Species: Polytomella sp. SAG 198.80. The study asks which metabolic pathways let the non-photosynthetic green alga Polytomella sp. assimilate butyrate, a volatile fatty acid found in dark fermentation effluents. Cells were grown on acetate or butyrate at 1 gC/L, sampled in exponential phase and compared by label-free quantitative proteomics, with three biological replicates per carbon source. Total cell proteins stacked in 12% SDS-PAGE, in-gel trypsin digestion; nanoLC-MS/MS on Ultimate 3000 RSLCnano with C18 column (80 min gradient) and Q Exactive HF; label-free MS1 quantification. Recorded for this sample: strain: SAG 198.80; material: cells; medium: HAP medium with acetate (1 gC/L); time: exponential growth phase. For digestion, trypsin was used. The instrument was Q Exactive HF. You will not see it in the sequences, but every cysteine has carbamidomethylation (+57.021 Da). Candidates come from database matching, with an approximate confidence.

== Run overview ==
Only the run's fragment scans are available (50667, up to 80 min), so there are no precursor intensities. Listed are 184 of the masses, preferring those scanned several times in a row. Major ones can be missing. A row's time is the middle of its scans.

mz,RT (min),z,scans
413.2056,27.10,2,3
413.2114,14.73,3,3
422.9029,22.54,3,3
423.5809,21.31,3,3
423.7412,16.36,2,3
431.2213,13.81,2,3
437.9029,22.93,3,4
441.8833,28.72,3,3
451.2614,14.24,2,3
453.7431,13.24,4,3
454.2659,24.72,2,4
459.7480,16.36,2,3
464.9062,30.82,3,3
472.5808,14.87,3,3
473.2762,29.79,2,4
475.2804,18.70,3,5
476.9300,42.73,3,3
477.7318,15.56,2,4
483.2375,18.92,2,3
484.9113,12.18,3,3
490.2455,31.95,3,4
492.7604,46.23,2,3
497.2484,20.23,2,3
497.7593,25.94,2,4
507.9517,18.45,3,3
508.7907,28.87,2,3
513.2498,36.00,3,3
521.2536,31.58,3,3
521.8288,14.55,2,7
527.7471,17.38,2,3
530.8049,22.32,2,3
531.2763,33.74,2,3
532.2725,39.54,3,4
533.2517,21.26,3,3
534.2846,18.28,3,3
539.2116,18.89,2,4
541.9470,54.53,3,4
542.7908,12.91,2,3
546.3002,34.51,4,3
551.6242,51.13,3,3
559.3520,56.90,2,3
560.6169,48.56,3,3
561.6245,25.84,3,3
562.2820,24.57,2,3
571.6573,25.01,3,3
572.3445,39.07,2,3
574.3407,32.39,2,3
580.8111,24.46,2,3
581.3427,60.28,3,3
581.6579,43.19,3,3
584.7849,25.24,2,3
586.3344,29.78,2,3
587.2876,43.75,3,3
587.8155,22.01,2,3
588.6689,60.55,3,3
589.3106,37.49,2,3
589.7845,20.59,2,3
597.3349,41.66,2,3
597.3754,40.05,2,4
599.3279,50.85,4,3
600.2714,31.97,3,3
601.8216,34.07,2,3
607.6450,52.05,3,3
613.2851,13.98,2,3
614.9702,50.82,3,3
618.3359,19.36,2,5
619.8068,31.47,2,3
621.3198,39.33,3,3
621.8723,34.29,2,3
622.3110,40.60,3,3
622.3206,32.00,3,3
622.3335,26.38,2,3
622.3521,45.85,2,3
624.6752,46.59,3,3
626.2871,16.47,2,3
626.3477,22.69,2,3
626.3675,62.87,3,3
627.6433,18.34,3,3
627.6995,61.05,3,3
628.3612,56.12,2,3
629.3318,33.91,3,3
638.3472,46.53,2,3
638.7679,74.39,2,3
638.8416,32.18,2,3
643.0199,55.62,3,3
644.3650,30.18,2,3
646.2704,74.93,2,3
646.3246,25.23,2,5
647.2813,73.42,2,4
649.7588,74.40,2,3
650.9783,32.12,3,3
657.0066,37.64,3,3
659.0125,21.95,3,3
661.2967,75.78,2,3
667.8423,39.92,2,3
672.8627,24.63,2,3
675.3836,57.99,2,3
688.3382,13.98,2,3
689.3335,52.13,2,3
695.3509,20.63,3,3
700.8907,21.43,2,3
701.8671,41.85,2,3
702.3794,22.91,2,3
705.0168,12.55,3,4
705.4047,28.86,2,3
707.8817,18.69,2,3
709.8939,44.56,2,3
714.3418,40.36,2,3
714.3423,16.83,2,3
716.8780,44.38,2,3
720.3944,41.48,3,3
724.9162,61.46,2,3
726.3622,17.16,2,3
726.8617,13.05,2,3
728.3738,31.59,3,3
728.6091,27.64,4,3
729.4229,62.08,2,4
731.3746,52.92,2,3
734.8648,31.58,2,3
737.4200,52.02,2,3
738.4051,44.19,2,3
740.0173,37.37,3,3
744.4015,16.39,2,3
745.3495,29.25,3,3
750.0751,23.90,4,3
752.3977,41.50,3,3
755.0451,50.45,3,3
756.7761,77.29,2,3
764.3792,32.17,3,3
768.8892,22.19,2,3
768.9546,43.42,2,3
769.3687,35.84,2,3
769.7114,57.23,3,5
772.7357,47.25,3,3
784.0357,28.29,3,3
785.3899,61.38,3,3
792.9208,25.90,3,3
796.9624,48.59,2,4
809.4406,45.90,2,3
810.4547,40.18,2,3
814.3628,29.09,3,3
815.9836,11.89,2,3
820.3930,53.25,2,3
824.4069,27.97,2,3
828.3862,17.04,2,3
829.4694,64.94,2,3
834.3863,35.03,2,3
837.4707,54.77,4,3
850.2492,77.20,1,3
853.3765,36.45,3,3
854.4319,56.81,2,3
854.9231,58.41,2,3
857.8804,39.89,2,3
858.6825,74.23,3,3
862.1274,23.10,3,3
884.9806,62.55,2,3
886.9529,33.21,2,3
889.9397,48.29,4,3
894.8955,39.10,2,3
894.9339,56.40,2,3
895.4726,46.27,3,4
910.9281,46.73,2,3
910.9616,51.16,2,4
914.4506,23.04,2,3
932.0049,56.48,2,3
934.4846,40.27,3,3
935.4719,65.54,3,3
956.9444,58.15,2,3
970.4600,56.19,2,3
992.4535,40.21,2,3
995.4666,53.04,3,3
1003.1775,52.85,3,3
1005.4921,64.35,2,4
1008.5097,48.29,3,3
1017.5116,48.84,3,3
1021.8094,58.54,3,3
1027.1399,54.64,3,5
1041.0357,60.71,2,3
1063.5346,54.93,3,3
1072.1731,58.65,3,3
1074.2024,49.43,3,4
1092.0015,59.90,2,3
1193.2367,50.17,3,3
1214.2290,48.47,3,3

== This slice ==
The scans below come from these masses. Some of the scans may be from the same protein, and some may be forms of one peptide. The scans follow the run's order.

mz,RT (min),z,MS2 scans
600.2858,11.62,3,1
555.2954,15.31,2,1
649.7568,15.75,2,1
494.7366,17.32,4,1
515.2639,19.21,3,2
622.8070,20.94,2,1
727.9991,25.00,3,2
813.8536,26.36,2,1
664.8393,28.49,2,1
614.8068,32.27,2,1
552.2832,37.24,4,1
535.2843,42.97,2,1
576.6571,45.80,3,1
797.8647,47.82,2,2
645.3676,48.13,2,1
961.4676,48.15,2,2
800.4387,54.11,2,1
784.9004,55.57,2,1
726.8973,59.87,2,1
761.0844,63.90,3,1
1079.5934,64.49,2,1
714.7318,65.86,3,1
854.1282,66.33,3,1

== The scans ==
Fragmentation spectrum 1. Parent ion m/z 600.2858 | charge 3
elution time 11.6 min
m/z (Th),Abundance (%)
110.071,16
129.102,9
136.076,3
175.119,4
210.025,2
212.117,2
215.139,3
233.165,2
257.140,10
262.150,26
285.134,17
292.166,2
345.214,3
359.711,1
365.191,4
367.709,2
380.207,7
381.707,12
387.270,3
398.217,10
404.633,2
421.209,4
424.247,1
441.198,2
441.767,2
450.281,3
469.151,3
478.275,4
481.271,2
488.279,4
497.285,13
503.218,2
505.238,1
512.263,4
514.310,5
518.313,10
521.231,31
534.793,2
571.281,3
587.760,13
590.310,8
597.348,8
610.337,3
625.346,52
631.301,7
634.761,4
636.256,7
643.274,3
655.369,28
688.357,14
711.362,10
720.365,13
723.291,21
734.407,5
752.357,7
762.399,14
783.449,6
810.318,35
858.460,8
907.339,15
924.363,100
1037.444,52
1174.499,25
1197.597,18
Sequence: HFIVQHLNSSDGSDSR
P(correct): 99%
Marked peaks: 175.119: y1, 262.150: y2, 521.231: y5, 636.256: y6, 723.291: y7, 810.318: y8, 924.363: y9, 1037.444: y10, 1174.499: y11, 587.760: y11^2, 285.134: b2, 398.217: b3, 497.285: b4, 625.346: b5, 762.399: b6, 381.707: b6^2, 503.218: y5-H2O, 907.339: y9-NH3, 643.274: y12-NH3^2, 380.207: b3-H2O, 858.460: b7-NH3, 631.301: b11-NH3^2, 257.140: a2, 597.348: a5, 734.407: a6, 365.191: VQH internal, 478.275: IVQH internal, 110.071: immonium H

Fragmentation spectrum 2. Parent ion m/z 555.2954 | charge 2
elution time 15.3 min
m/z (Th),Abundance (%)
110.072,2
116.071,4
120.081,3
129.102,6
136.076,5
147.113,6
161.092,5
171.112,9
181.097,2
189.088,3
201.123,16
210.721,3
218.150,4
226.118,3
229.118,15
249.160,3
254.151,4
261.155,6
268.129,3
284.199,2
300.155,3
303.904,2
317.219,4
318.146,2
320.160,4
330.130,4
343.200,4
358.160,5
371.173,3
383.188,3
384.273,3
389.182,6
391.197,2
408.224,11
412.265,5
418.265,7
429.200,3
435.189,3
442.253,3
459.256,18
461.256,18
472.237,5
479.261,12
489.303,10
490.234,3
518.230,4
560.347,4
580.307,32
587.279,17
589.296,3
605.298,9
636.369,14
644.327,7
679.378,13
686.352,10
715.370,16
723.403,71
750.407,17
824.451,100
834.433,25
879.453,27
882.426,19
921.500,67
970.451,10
Sequence: STPTSFATVAK
P(correct): 99%
Marked peaks: 147.113: y1, 218.150: y2, 317.219: y3, 418.265: y4, 489.303: y5, 636.369: y6, 723.403: y7, 824.451: y8, 921.500: y9, 461.256: y9^2, 189.088: b2, 129.102: y1-H2O, 201.123: y2-NH3, 268.129: b3-H2O, 161.092: a2, 171.112: VA internal, 300.155: TPT internal, 320.160: FAT internal, 343.200: ATVA internal, 120.081: immonium F

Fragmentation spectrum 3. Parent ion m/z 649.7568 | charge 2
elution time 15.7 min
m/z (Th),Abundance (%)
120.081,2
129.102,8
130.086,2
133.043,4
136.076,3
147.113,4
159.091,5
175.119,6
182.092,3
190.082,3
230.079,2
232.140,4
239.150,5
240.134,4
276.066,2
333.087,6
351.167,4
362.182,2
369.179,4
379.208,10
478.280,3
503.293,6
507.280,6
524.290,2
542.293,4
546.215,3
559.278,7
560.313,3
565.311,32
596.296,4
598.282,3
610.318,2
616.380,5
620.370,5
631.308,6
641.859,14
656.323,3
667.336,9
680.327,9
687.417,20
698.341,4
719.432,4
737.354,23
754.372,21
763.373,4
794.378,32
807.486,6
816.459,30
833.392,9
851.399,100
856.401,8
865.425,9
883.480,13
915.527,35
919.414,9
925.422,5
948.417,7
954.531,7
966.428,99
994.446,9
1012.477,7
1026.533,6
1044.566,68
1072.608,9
Sequence: DGCDGGGDSVFGR
P(correct): 99%
Marked peaks: 175.119: y1, 232.140: y2, 379.208: y3, 478.280: y4, 565.311: y5, 680.327: y6, 737.354: y7, 369.179: y7^2, 794.378: y8, 851.399: y9, 966.428: y10, 333.087: b3, 362.182: y3-NH3, 833.392: y9-H2O, 948.417: y10-H2O, 230.079: DGG internal, 276.066: CD internal, 120.081: immonium F, 133.043: immonium C(cam)

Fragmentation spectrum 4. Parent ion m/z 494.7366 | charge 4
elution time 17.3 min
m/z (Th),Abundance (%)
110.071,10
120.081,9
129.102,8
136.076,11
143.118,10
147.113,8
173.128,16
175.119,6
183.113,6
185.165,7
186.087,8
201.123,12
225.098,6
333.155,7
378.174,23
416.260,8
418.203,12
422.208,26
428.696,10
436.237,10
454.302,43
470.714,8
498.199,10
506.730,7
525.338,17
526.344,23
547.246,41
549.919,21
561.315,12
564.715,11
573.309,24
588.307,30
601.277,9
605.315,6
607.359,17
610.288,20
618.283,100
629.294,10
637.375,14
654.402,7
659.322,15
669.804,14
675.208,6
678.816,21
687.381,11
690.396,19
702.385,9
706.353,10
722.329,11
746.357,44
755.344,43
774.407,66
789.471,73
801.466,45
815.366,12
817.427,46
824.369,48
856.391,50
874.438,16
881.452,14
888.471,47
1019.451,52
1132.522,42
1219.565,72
Sequence: TGGLGFSHSLYTHAEEGGR
P(correct): 99%
Marked peaks: 175.119: y1, 418.203: y4, 547.246: y5, 618.283: y6, 755.344: y7, 378.174: y7^2, 856.391: y8, 428.696: y8^2, 1019.451: y9, 1132.522: y10, 1219.565: y11, 610.288: y11^2, 678.816: y12^2, 722.329: y13^2, 824.369: y15^2, 549.919: y15^3, 601.277: b18^3, 669.804: y12-H2O^2, 815.366: y15-H2O^2, 173.128: SL-CO internal, 183.113: SL-H2O internal, 201.123: SL internal, 225.098: SH internal, 110.071: immonium H, 120.081: immonium F, 136.076: immonium Y
Further peaks fit a co-eluting peptide: VLSVGDGIAR (2+, m/z 493.78): 416.260: y4, 588.307: y6, 687.381: y7, 774.407: y8

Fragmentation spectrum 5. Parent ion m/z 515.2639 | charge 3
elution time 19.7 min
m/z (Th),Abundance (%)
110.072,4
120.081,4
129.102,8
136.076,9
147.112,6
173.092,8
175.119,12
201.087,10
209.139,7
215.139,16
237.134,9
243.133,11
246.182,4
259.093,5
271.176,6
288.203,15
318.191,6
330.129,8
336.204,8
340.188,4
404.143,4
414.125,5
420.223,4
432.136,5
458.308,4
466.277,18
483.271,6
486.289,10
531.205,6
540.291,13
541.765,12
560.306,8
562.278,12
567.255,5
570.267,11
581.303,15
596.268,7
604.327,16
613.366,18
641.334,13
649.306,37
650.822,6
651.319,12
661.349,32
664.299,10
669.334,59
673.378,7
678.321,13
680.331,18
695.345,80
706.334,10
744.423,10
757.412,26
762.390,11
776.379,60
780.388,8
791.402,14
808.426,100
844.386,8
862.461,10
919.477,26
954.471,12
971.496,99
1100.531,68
Sequence: LETHDLALSCNIR with an M+2 precursor
P(correct): 90%
Marked peaks: 175.119: y1, 288.203: y2, 562.278: y4, 649.306: y5, 762.390: y6, 243.133: b2, 596.268: b5, 780.388: b7, 271.176: y2-NH3, 706.334: y12-NH3^2, 215.139: a2, 110.072: immonium H

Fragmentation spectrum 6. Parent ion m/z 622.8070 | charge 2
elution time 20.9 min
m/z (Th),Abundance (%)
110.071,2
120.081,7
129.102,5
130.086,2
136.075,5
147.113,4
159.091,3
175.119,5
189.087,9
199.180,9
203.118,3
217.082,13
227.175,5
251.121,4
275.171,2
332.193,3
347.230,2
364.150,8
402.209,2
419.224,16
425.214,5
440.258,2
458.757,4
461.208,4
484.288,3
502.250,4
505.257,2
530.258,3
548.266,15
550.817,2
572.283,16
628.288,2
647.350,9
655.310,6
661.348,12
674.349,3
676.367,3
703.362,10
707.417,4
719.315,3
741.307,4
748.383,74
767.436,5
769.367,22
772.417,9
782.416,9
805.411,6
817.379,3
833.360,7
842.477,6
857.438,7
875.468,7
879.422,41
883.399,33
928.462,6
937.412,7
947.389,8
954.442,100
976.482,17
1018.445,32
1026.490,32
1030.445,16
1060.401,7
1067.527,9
Sequence: LLANNM[Oxidation]FSYR
P(correct): 99%
Marked peaks: 175.119: y1, 425.214: y3, 572.283: y4, 719.315: y5, 833.360: y6, 947.389: y7, 1018.445: y8, 227.175: b2, 769.367: y6-CH4SO, 883.399: y7-CH4SO, 954.442: y8-CH4SO, 1067.527: y9-CH4SO, 655.310: b6-H2O, 199.180: a2, 120.081: immonium F, 136.075: immonium Y

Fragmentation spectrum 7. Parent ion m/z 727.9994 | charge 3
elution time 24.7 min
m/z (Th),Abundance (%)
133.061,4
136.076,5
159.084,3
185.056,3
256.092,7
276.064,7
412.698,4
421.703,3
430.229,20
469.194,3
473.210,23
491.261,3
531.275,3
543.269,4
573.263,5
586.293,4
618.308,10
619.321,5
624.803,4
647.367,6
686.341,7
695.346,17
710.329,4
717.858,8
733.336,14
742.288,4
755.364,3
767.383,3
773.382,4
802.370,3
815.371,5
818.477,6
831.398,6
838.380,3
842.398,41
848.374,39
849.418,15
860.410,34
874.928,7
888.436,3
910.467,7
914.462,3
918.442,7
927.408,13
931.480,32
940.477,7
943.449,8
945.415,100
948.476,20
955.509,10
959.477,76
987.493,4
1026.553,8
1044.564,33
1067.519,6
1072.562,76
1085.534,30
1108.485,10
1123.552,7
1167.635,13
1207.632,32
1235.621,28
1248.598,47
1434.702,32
Sequence: DCASGGTVSVYHVTEQGWTK
P(correct): 99%
Marked peaks: 491.261: y4, 619.321: y5, 849.418: y7, 948.476: y8, 1085.534: y9, 543.269: y9^2, 1248.598: y10, 624.803: y10^2, 1434.702: y12, 717.858: y12^2, 767.383: y13^2, 874.928: y16^2, 918.442: y17^2, 276.064: b2, 831.398: y7-H2O, 1067.519: y9-H2O, 473.210: QGWT internal, 136.076: immonium Y

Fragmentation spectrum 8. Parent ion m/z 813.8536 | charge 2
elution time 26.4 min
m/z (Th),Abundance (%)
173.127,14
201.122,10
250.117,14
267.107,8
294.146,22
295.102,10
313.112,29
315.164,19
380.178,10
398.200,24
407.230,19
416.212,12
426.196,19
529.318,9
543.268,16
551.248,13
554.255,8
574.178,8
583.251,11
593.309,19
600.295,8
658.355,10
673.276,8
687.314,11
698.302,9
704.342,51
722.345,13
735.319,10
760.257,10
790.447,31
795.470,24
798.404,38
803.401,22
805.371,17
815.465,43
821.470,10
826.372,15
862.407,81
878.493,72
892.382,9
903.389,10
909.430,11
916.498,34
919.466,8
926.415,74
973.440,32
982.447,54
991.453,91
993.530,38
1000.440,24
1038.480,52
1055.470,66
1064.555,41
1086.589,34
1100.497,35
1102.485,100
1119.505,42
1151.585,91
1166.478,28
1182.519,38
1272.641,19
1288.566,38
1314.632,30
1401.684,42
Sequence: EGSGLQEGM[Oxidation]EWLM[Oxidation]K
P(correct): 90%
Marked peaks: 294.146: y2, 407.230: y3, 593.309: y4, 722.345: y5, 926.415: y7, 1055.470: y8, 658.355: y5-CH4SO, 704.342: y5-H2O, 862.407: y7-CH4SO, 991.453: y8-CH4SO, 1119.505: y9-CH4SO, 1166.478: y9-NH3, 583.251: y9-H2O^2, 313.112: b4-H2O, 426.196: b5-H2O, 554.255: b6-H2O

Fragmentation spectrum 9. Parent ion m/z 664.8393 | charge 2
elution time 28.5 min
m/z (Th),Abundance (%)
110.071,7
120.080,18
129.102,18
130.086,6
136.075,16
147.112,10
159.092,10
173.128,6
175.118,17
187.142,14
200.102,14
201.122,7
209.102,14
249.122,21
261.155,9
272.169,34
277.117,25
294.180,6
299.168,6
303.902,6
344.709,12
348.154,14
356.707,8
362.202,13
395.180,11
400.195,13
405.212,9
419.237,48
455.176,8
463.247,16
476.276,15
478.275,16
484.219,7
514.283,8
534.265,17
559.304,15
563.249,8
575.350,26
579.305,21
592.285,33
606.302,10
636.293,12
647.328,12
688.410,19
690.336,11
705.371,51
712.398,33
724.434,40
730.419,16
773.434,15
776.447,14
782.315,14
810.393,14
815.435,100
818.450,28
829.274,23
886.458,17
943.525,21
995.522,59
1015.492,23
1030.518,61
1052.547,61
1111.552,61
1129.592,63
Sequence: FEAYIIETTGGK
P(correct): 99%
Marked peaks: 147.112: y1, 261.155: y3, 362.202: y4, 463.247: y5, 592.285: y6, 705.371: y7, 818.450: y8, 1052.547: y10, 277.117: b2, 348.154: b3, 129.102: y1-H2O, 130.086: y1-NH3, 606.302: b5-H2O, 249.122: a2, 120.080: immonium F, 136.075: immonium Y

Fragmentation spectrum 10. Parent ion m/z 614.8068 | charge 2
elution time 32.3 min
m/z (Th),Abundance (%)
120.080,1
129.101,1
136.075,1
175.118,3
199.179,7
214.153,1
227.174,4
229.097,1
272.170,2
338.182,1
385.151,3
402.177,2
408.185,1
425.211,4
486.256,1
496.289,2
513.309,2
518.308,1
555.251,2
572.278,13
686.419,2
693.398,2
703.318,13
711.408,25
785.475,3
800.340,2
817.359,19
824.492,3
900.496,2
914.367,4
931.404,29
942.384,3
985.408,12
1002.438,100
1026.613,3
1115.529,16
Relative to scan 6, this peptide measures about 16.00 Da lighter. The peaks in common include scan 6's b2, y1, y3 and y4. Shifted by that mass: that scan's y5 to 703.318, y6 to 817.359, y7 to 931.404, y8 to 1002.438.
Sequence: LLANNMFSYR
P(correct): 99%
Marked peaks: 175.118: y1, 338.182: y2, 425.211: y3, 572.278: y4, 703.318: y5, 817.359: y6, 931.404: y7, 1002.438: y8, 1115.529: y9, 227.174: b2, 408.185: y3-NH3, 555.251: y4-NH3, 800.340: y6-NH3, 985.408: y8-NH3, 199.179: a2, 120.080: immonium F, 136.075: immonium Y

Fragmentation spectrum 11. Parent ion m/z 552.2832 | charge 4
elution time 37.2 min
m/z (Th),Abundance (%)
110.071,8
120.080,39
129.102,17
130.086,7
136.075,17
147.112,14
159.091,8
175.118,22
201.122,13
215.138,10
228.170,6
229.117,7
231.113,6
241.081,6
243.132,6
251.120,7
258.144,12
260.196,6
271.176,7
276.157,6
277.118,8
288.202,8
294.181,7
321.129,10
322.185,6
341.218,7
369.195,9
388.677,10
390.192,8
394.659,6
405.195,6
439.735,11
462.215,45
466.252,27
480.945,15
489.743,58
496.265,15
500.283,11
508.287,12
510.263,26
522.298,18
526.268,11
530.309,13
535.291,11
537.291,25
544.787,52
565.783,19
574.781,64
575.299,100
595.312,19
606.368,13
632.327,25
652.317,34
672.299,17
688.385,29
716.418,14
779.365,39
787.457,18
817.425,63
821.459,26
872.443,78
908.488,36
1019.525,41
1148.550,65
Sequence: KRLEESEFELQELLGEEK
P(correct): 99%
Marked peaks: 147.112: y1, 276.157: y2, 405.195: y3, 462.215: y4, 575.299: y5, 688.385: y6, 817.425: y7, 872.443: b7, 1019.525: b8, 510.263: b8^2, 1148.550: b9, 574.781: b9^2, 129.102: y1-H2O, 130.086: y1-NH3, 258.144: y2-H2O, 565.783: b9-H2O^2, 215.138: LE-CO internal, 243.132: LE internal, 277.118: EF internal, 120.080: immonium F

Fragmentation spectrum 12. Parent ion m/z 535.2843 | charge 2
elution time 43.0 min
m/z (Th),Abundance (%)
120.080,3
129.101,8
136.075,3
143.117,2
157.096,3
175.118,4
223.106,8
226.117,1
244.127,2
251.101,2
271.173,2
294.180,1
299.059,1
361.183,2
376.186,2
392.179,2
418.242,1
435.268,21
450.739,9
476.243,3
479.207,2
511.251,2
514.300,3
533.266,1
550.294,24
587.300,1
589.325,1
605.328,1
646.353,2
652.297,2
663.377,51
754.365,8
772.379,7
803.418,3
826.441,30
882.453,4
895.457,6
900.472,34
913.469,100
Sequence: GVSYLDFIR
P(correct): 99%
Marked peaks: 175.118: y1, 435.268: y3, 550.294: y4, 663.377: y5, 826.441: y6, 913.469: y7, 157.096: b2, 244.127: b3, 895.457: b8, 271.173: y2-NH3, 418.242: y3-NH3, 533.266: y4-NH3, 646.353: y5-NH3, 226.117: b3-H2O, 129.101: a2, 223.106: SY-CO internal, 251.101: SY internal, 376.186: LDF internal, 392.179: YLD internal, 479.207: SYLD internal, 120.080: immonium F, 136.075: immonium Y

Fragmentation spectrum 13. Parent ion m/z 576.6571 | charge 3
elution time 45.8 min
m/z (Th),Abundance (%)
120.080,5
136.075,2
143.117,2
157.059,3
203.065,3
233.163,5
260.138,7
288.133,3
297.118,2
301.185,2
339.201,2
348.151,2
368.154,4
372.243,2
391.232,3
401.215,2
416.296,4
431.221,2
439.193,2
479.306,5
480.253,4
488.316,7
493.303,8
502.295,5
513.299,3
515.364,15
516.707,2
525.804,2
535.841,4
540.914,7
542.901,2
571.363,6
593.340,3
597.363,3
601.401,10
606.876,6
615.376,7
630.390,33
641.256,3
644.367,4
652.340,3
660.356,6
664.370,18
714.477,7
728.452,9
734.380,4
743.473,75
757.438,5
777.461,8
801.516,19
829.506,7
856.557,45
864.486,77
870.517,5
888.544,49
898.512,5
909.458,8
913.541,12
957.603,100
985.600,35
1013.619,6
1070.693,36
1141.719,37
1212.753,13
Sequence: SDQNAAALTILDVIRK
P(correct): 99%
Marked peaks: 416.296: y3, 515.364: y4, 630.390: y5, 743.473: y6, 372.243: y6^2, 856.557: y7, 957.603: y8, 479.306: y8^2, 1070.693: y9, 535.841: y9^2, 1141.719: y10, 571.363: y10^2, 1212.753: y11, 606.876: y11^2, 203.065: b2, 641.256: b7-NH3, 864.486: precursor^2

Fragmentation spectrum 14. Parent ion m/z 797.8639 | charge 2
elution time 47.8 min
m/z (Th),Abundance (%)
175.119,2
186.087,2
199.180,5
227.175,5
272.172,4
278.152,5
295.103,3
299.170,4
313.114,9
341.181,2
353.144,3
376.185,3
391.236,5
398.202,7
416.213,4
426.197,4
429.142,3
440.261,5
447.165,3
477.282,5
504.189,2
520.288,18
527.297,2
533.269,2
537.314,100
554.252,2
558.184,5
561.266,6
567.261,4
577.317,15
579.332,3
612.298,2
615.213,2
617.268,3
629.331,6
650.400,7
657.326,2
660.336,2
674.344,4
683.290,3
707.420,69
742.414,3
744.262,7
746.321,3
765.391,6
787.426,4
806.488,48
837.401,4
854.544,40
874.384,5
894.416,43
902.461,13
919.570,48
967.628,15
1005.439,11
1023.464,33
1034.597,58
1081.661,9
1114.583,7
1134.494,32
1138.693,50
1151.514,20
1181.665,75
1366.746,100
Sequence: EGSGLQEGMEWLMK
P(correct): 99%
Marked peaks: 278.152: y2, 391.236: y3, 577.317: y4, 837.401: y6, 894.416: y7, 1023.464: y8, 1151.514: y9, 1005.439: y8-H2O, 1134.494: y9-NH3, 567.261: y9-H2O^2, 313.114: b4-H2O, 426.197: b5-H2O, 554.252: b6-H2O, 683.290: b7-H2O

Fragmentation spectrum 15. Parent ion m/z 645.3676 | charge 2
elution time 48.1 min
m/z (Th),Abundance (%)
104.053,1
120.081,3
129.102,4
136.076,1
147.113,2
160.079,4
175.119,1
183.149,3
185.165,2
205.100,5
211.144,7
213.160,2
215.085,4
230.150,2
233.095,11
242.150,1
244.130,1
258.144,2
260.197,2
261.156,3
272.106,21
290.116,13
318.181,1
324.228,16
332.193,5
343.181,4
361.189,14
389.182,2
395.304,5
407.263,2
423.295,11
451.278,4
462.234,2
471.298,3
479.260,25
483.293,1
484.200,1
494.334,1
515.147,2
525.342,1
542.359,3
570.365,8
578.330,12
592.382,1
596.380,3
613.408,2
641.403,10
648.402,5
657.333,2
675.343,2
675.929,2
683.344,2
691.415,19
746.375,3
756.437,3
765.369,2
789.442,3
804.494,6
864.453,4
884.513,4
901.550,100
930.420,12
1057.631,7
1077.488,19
Sequence: MTGVPLLVFANK
P(correct): 99%
Marked peaks: 147.113: y1, 261.156: y2, 332.193: y3, 479.260: y4, 578.330: y5, 691.415: y6, 804.494: y7, 901.550: y8, 451.278: y8^2, 1057.631: y10, 233.095: b2, 290.116: b3, 389.182: b4, 129.102: y1-H2O, 244.130: y2-NH3, 462.234: y4-NH3, 215.085: b2-H2O, 272.106: b3-H2O, 205.100: a2, 361.189: a4, 183.149: PL-CO internal, 185.165: LV-CO internal, 211.144: PL internal, 213.160: LV internal, 258.144: TGV internal, 318.181: VFA internal, 324.228: PLL internal, 423.295: VPLL internal, 570.365: PLLVF internal, 641.403: PLLVFA internal, 104.053: immonium M, 120.081: immonium F

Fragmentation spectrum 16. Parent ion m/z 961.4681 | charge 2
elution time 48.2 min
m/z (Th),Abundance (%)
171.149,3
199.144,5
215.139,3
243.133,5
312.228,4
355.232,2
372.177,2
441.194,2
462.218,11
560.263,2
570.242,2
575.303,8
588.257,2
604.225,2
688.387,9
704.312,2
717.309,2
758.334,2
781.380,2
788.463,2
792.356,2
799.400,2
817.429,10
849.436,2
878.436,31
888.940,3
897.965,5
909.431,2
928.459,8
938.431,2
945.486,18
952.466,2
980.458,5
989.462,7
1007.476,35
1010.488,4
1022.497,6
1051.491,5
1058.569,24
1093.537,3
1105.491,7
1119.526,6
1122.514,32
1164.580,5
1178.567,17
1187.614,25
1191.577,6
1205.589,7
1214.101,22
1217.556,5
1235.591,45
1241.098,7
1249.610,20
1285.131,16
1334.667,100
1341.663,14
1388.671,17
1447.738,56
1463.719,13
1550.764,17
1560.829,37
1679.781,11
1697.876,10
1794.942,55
Compared with scan 11, this peptide measures about 284.18 Da lighter. Recurring here: scan 11's y4, y5, y6 and y7.
Sequence: LEESEFELQELLGEEK
P(correct): 99%
Marked peaks: 462.218: y4, 575.303: y5, 688.387: y6, 817.429: y7, 945.486: y8, 1058.569: y9, 1187.614: y10, 1463.719: y12, 1550.764: y13, 243.133: b2, 372.177: b3, 928.459: y8-NH3, 441.194: b4-H2O, 570.242: b5-H2O, 717.309: b6-H2O, 215.139: a2, 952.466: precursor-H2O^2

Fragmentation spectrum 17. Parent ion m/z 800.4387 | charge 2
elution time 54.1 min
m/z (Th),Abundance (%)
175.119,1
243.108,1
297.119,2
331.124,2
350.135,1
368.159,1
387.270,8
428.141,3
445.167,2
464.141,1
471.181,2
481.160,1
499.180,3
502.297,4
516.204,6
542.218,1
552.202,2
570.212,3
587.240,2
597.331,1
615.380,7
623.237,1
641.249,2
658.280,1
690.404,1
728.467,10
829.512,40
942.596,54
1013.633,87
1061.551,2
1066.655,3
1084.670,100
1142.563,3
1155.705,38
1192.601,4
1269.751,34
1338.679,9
Against scan 13, this peptide measures about 128.09 Da lighter. Moved by the same mass: that scan's y4 to 387.270 (y3 here), y5 to 502.297 (y4 here), y6 to 615.380 (y5 here), y7 to 728.467 (y6 here), y8 to 829.512 (y7 here).
Sequence: SDQNAAALTILDVIR
P(correct): 99%
Marked peaks: 175.119: y1, 387.270: y3, 502.297: y4, 615.380: y5, 728.467: y6, 829.512: y7, 942.596: y8, 1013.633: y9, 1084.670: y10, 1155.705: y11, 1269.751: y12, 331.124: b3, 445.167: b4, 516.204: b5, 587.240: b6, 658.280: b7, 1066.655: y10-H2O, 690.404: y13-H2O^2, 428.141: b4-NH3, 499.180: b5-NH3, 570.212: b6-NH3, 641.249: b7-NH3, 243.108: QN internal

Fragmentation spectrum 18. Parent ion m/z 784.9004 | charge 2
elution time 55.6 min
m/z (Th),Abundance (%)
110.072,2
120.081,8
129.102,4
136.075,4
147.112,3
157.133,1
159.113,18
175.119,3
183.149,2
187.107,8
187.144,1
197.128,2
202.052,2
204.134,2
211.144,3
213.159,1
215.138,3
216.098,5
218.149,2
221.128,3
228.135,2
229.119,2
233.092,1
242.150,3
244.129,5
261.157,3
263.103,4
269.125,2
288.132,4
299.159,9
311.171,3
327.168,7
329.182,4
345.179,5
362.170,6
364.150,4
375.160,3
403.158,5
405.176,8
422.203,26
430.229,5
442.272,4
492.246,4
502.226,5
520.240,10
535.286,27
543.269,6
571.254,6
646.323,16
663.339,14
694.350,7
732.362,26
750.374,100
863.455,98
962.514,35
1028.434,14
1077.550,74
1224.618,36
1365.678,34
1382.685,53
Sequence: SVGTFDVLSQIW[Dioxidation]GK
P(correct): 90%
Marked peaks: 147.112: y1, 204.134: y2, 422.203: y3, 535.286: y4, 663.339: y5, 750.374: y6, 863.455: y7, 962.514: y8, 1077.550: y9, 1224.618: y10, 1382.685: y12, 187.107: b2, 244.129: b3, 345.179: b4, 492.246: b5, 1365.678: b12, 129.102: y1-H2O, 405.176: y3-NH3, 646.323: y5-NH3, 732.362: y6-H2O, 327.168: b4-H2O, 159.113: a2, 213.159: VL internal, 216.098: SQ internal, 242.150: QI internal, 263.103: FD internal, 311.171: LSQ-H2O internal, 329.182: LSQ internal, 362.170: FDV internal, 364.150: TFD internal, 120.081: immonium F

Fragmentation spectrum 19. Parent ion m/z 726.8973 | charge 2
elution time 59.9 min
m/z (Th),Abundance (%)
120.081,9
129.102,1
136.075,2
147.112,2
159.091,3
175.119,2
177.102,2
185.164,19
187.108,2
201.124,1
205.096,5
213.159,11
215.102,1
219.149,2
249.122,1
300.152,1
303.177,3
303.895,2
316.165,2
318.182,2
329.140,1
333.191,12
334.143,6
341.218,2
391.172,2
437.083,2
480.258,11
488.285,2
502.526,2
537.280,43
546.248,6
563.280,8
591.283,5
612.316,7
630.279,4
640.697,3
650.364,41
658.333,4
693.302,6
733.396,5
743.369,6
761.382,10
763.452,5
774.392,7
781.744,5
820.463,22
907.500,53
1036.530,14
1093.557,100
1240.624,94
Sequence: LVFGESGILGFWK
P(correct): 99%
Marked peaks: 147.112: y1, 333.191: y2, 480.258: y3, 537.280: y4, 650.364: y5, 763.452: y6, 820.463: y7, 907.500: y8, 1093.557: y10, 1240.624: y11, 213.159: b2, 129.102: y1-H2O, 316.165: y2-NH3, 185.164: a2, 177.102: FG-CO internal, 205.096: FG internal, 318.182: LGF internal, 341.218: GILG internal, 391.172: GFW internal, 120.081: immonium F, 159.091: immonium W

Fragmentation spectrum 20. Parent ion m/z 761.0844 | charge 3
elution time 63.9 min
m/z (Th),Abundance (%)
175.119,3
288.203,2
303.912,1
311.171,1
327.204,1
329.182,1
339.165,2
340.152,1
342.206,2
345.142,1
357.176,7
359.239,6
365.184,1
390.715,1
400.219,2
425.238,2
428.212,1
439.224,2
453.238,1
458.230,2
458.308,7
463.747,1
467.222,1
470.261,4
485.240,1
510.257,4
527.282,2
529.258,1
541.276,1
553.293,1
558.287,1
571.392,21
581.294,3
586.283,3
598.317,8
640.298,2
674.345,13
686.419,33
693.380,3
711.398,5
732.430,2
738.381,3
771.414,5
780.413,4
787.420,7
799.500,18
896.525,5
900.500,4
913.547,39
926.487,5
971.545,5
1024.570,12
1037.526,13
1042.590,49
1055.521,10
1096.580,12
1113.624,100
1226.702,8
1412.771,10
Sequence: QDLIGALSAGEIAENLDLVAIR
P(correct): 99%
Marked peaks: 175.119: y1, 288.203: y2, 359.239: y3, 458.308: y4, 571.392: y5, 686.419: y6, 799.500: y7, 913.547: y8, 1042.590: y9, 1113.624: y10, 1226.702: y11, 1412.771: y13, 357.176: b3, 470.261: b4, 527.282: b5, 598.317: b6, 711.398: b7, 926.487: b10, 1055.521: b11, 896.525: y8-NH3, 1024.570: y9-H2O, 339.165: b3-H2O, 340.152: b3-NH3, 453.238: b4-NH3, 510.257: b5-NH3, 581.294: b6-NH3, 780.413: b8-H2O, 1037.526: b11-H2O, 329.182: a3, 345.142: SAGE internal, 428.212: IAEN internal

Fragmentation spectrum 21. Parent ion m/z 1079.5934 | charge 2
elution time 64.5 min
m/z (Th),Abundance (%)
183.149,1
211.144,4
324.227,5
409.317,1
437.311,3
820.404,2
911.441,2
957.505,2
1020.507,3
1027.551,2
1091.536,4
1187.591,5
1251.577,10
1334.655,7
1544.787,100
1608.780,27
Sequence: LLPLLPLFCASLTQM[Oxidation]PTAR
P(correct): 90%
Marked peaks: 820.404: y7, 1020.507: y9, 1091.536: y10, 1251.577: y11, 1608.780: y14, 324.227: b3, 437.311: b4, 1027.551: y10-CH4SO, 1334.655: y12-CH4SO, 1544.787: y14-CH4SO, 957.505: y17-H2O^2, 409.317: a4

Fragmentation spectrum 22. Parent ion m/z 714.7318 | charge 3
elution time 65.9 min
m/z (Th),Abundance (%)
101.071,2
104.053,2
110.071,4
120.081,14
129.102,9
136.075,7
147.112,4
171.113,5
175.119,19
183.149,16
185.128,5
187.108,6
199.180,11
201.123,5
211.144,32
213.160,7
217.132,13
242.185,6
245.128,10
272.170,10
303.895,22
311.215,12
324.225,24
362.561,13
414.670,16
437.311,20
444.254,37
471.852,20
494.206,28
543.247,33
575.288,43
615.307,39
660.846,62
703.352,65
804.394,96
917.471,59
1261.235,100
Compared with scan 21, this peptide measures about 16.00 Da lighter. The peaks in common include scan 21's b3 and b4. Shifted by that mass: that scan's y7 to 804.394.
Sequence: LLPLLPLFCASLTQMPTAR
P(correct): 90%
Marked peaks: 175.119: y1, 444.254: y4, 575.288: y5, 703.352: y6, 804.394: y7, 917.471: y8, 324.225: b3, 437.311: b4, 199.180: a2, 183.149: LP-CO internal, 201.123: SL internal, 211.144: LP internal, 101.071: immonium Q, 104.053: immonium M, 120.081: immonium F

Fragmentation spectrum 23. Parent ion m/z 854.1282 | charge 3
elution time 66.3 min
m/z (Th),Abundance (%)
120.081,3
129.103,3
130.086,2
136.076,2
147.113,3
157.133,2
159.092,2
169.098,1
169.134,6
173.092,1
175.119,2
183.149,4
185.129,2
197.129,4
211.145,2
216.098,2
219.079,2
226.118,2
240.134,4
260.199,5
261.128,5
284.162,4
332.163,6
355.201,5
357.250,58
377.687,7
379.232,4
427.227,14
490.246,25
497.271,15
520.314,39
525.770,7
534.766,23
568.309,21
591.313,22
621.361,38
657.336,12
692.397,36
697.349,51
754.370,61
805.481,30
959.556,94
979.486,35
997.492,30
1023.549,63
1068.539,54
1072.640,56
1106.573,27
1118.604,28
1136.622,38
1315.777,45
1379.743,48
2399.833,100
Sequence: PVSAAAAEGVSGALGSVLAM[Oxidation]LATYPLK
P(correct): 99%
Marked peaks: 147.113: y1, 260.199: y2, 357.250: y3, 520.314: y4, 621.361: y5, 692.397: y6, 805.481: y7, 1023.549: y9, 1136.622: y10, 1379.743: y13, 197.129: b2, 284.162: b3, 355.201: b4, 497.271: b6, 568.309: b7, 697.349: b8, 754.370: b9, 997.492: b12, 1068.539: b13, 129.103: y1-H2O, 130.086: y1-NH3, 959.556: y9-CH4SO, 1072.640: y10-CH4SO, 979.486: b12-H2O, 169.134: a2, 157.133: AL-CO internal, 173.092: AT internal, 183.149: PL-CO internal, 185.129: AL internal, 211.145: PL internal, 216.098: SGA internal, 219.079: AM[Oxidation] internal, 261.128: M[Oxidation]L internal, 332.163: LAM[Oxidation] internal, 136.076: immonium Y

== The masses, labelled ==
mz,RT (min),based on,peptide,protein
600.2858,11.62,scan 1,HFIVQHLNSSDGSDSR,Uncharacterized protein (A0A7S0YCV8)
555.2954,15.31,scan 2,STPTSFATVAK,Uncharacterized protein (A0A7S0YCV8)
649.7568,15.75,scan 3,DGCDGGGDSVFGR,Peptidase M16C associated domain-containing protein (A0A7S0UV25)
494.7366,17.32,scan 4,TGGLGFSHSLYTHAEEGGR,Peptidase M16C associated domain-containing protein (A0A7S0UV25)
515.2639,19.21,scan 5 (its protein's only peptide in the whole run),LETHDLALSCNIR with an M+2 precursor,Aldose 1-epimerase (A0A7S0YNI9) (rests on one peptide)
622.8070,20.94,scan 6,LLANNM[Oxidation]FSYR,Proteasome subunit beta (A0A7S0YSK3)
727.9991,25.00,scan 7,DCASGGTVSVYHVTEQGWTK,Proteasome subunit beta (A0A7S0YSK3)
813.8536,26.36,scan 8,EGSGLQEGM[Oxidation]EWLM[Oxidation]K,ADP-ribosylation factor-like protein 3 (A0A7S0YB38)
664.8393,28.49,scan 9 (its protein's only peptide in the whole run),FEAYIIETTGGK,Endonuclease/exonuclease/phosphatase domain-containing protein (A0A7S0UU93) (rests on one peptide)
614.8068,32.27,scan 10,LLANNMFSYR,Proteasome subunit beta (A0A7S0YSK3)
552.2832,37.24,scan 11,KRLEESEFELQELLGEEK,ADP-ribosylation factor-like protein 3 (A0A7S0YB38)
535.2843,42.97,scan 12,GVSYLDFIR,Peptidase M16C associated domain-containing protein (A0A7S0UV25)
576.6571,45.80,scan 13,SDQNAAALTILDVIRK,Uncharacterized protein (A0A7S0YCV8)
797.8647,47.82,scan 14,EGSGLQEGMEWLMK,ADP-ribosylation factor-like protein 3 (A0A7S0YB38)
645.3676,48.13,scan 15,MTGVPLLVFANK,ADP-ribosylation factor-like protein 3 (A0A7S0YB38)
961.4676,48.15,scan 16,LEESEFELQELLGEEK,ADP-ribosylation factor-like protein 3 (A0A7S0YB38)
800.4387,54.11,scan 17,SDQNAAALTILDVIR,Uncharacterized protein (A0A7S0YCV8)
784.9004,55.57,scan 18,SVGTFDVLSQIW[Dioxidation]GK,Uncharacterized protein (A0A7S0YCV8)
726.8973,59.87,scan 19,LVFGESGILGFWK,Uncharacterized protein (A0A7S0YCV8)
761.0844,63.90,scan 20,QDLIGALSAGEIAENLDLVAIR,ADP-ribosylation factor-like protein 3 (A0A7S0YB38)
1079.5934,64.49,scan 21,LLPLLPLFCASLTQM[Oxidation]PTAR,Peptidase M16C associated domain-containing protein (A0A7S0UV25)
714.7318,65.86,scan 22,LLPLLPLFCASLTQMPTAR,Peptidase M16C associated domain-containing protein (A0A7S0UV25)
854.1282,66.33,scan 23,PVSAAAAEGVSGALGSVLAM[Oxidation]LATYPLK,Uncharacterized protein (A0A7S0YCV8)

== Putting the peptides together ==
- Scans 1, 2, 13, 17, 18, 19 and 23: 7 peptides of Uncharacterized protein (PPAR00522_LOCUS5650, A0A7S0YCV8, Polytomella parva). These scans cover residues 2-28, 40-55, 88-103, 158-181 and 275-288 of its 346 residues.
- Scans 3, 4, 12, 21 and 22: 4 peptides of Peptidase M16C associated domain-containing protein (PPAR00522_LOCUS9137, A0A7S0UV25, Polytomella parva). These scans cover residues 14-26, 84-102, 116-134 and 215-223 of its 265 residues.
- Scans 6, 7 and 10: 2 peptides of Proteasome subunit beta (PPAR00522_LOCUS21067, A0A7S0YSK3, Polytomella parva). These scans cover residues 141-150 and 226-245 of its 272 residues.
- Scans 8, 11, 14, 15, 16 and 20: 5 peptides of ADP-ribosylation factor-like protein 3 (PPAR00522_LOCUS6771, A0A7S0YB38, Polytomella parva). These scans cover residues 97-148 and 161-174 of its 177 residues.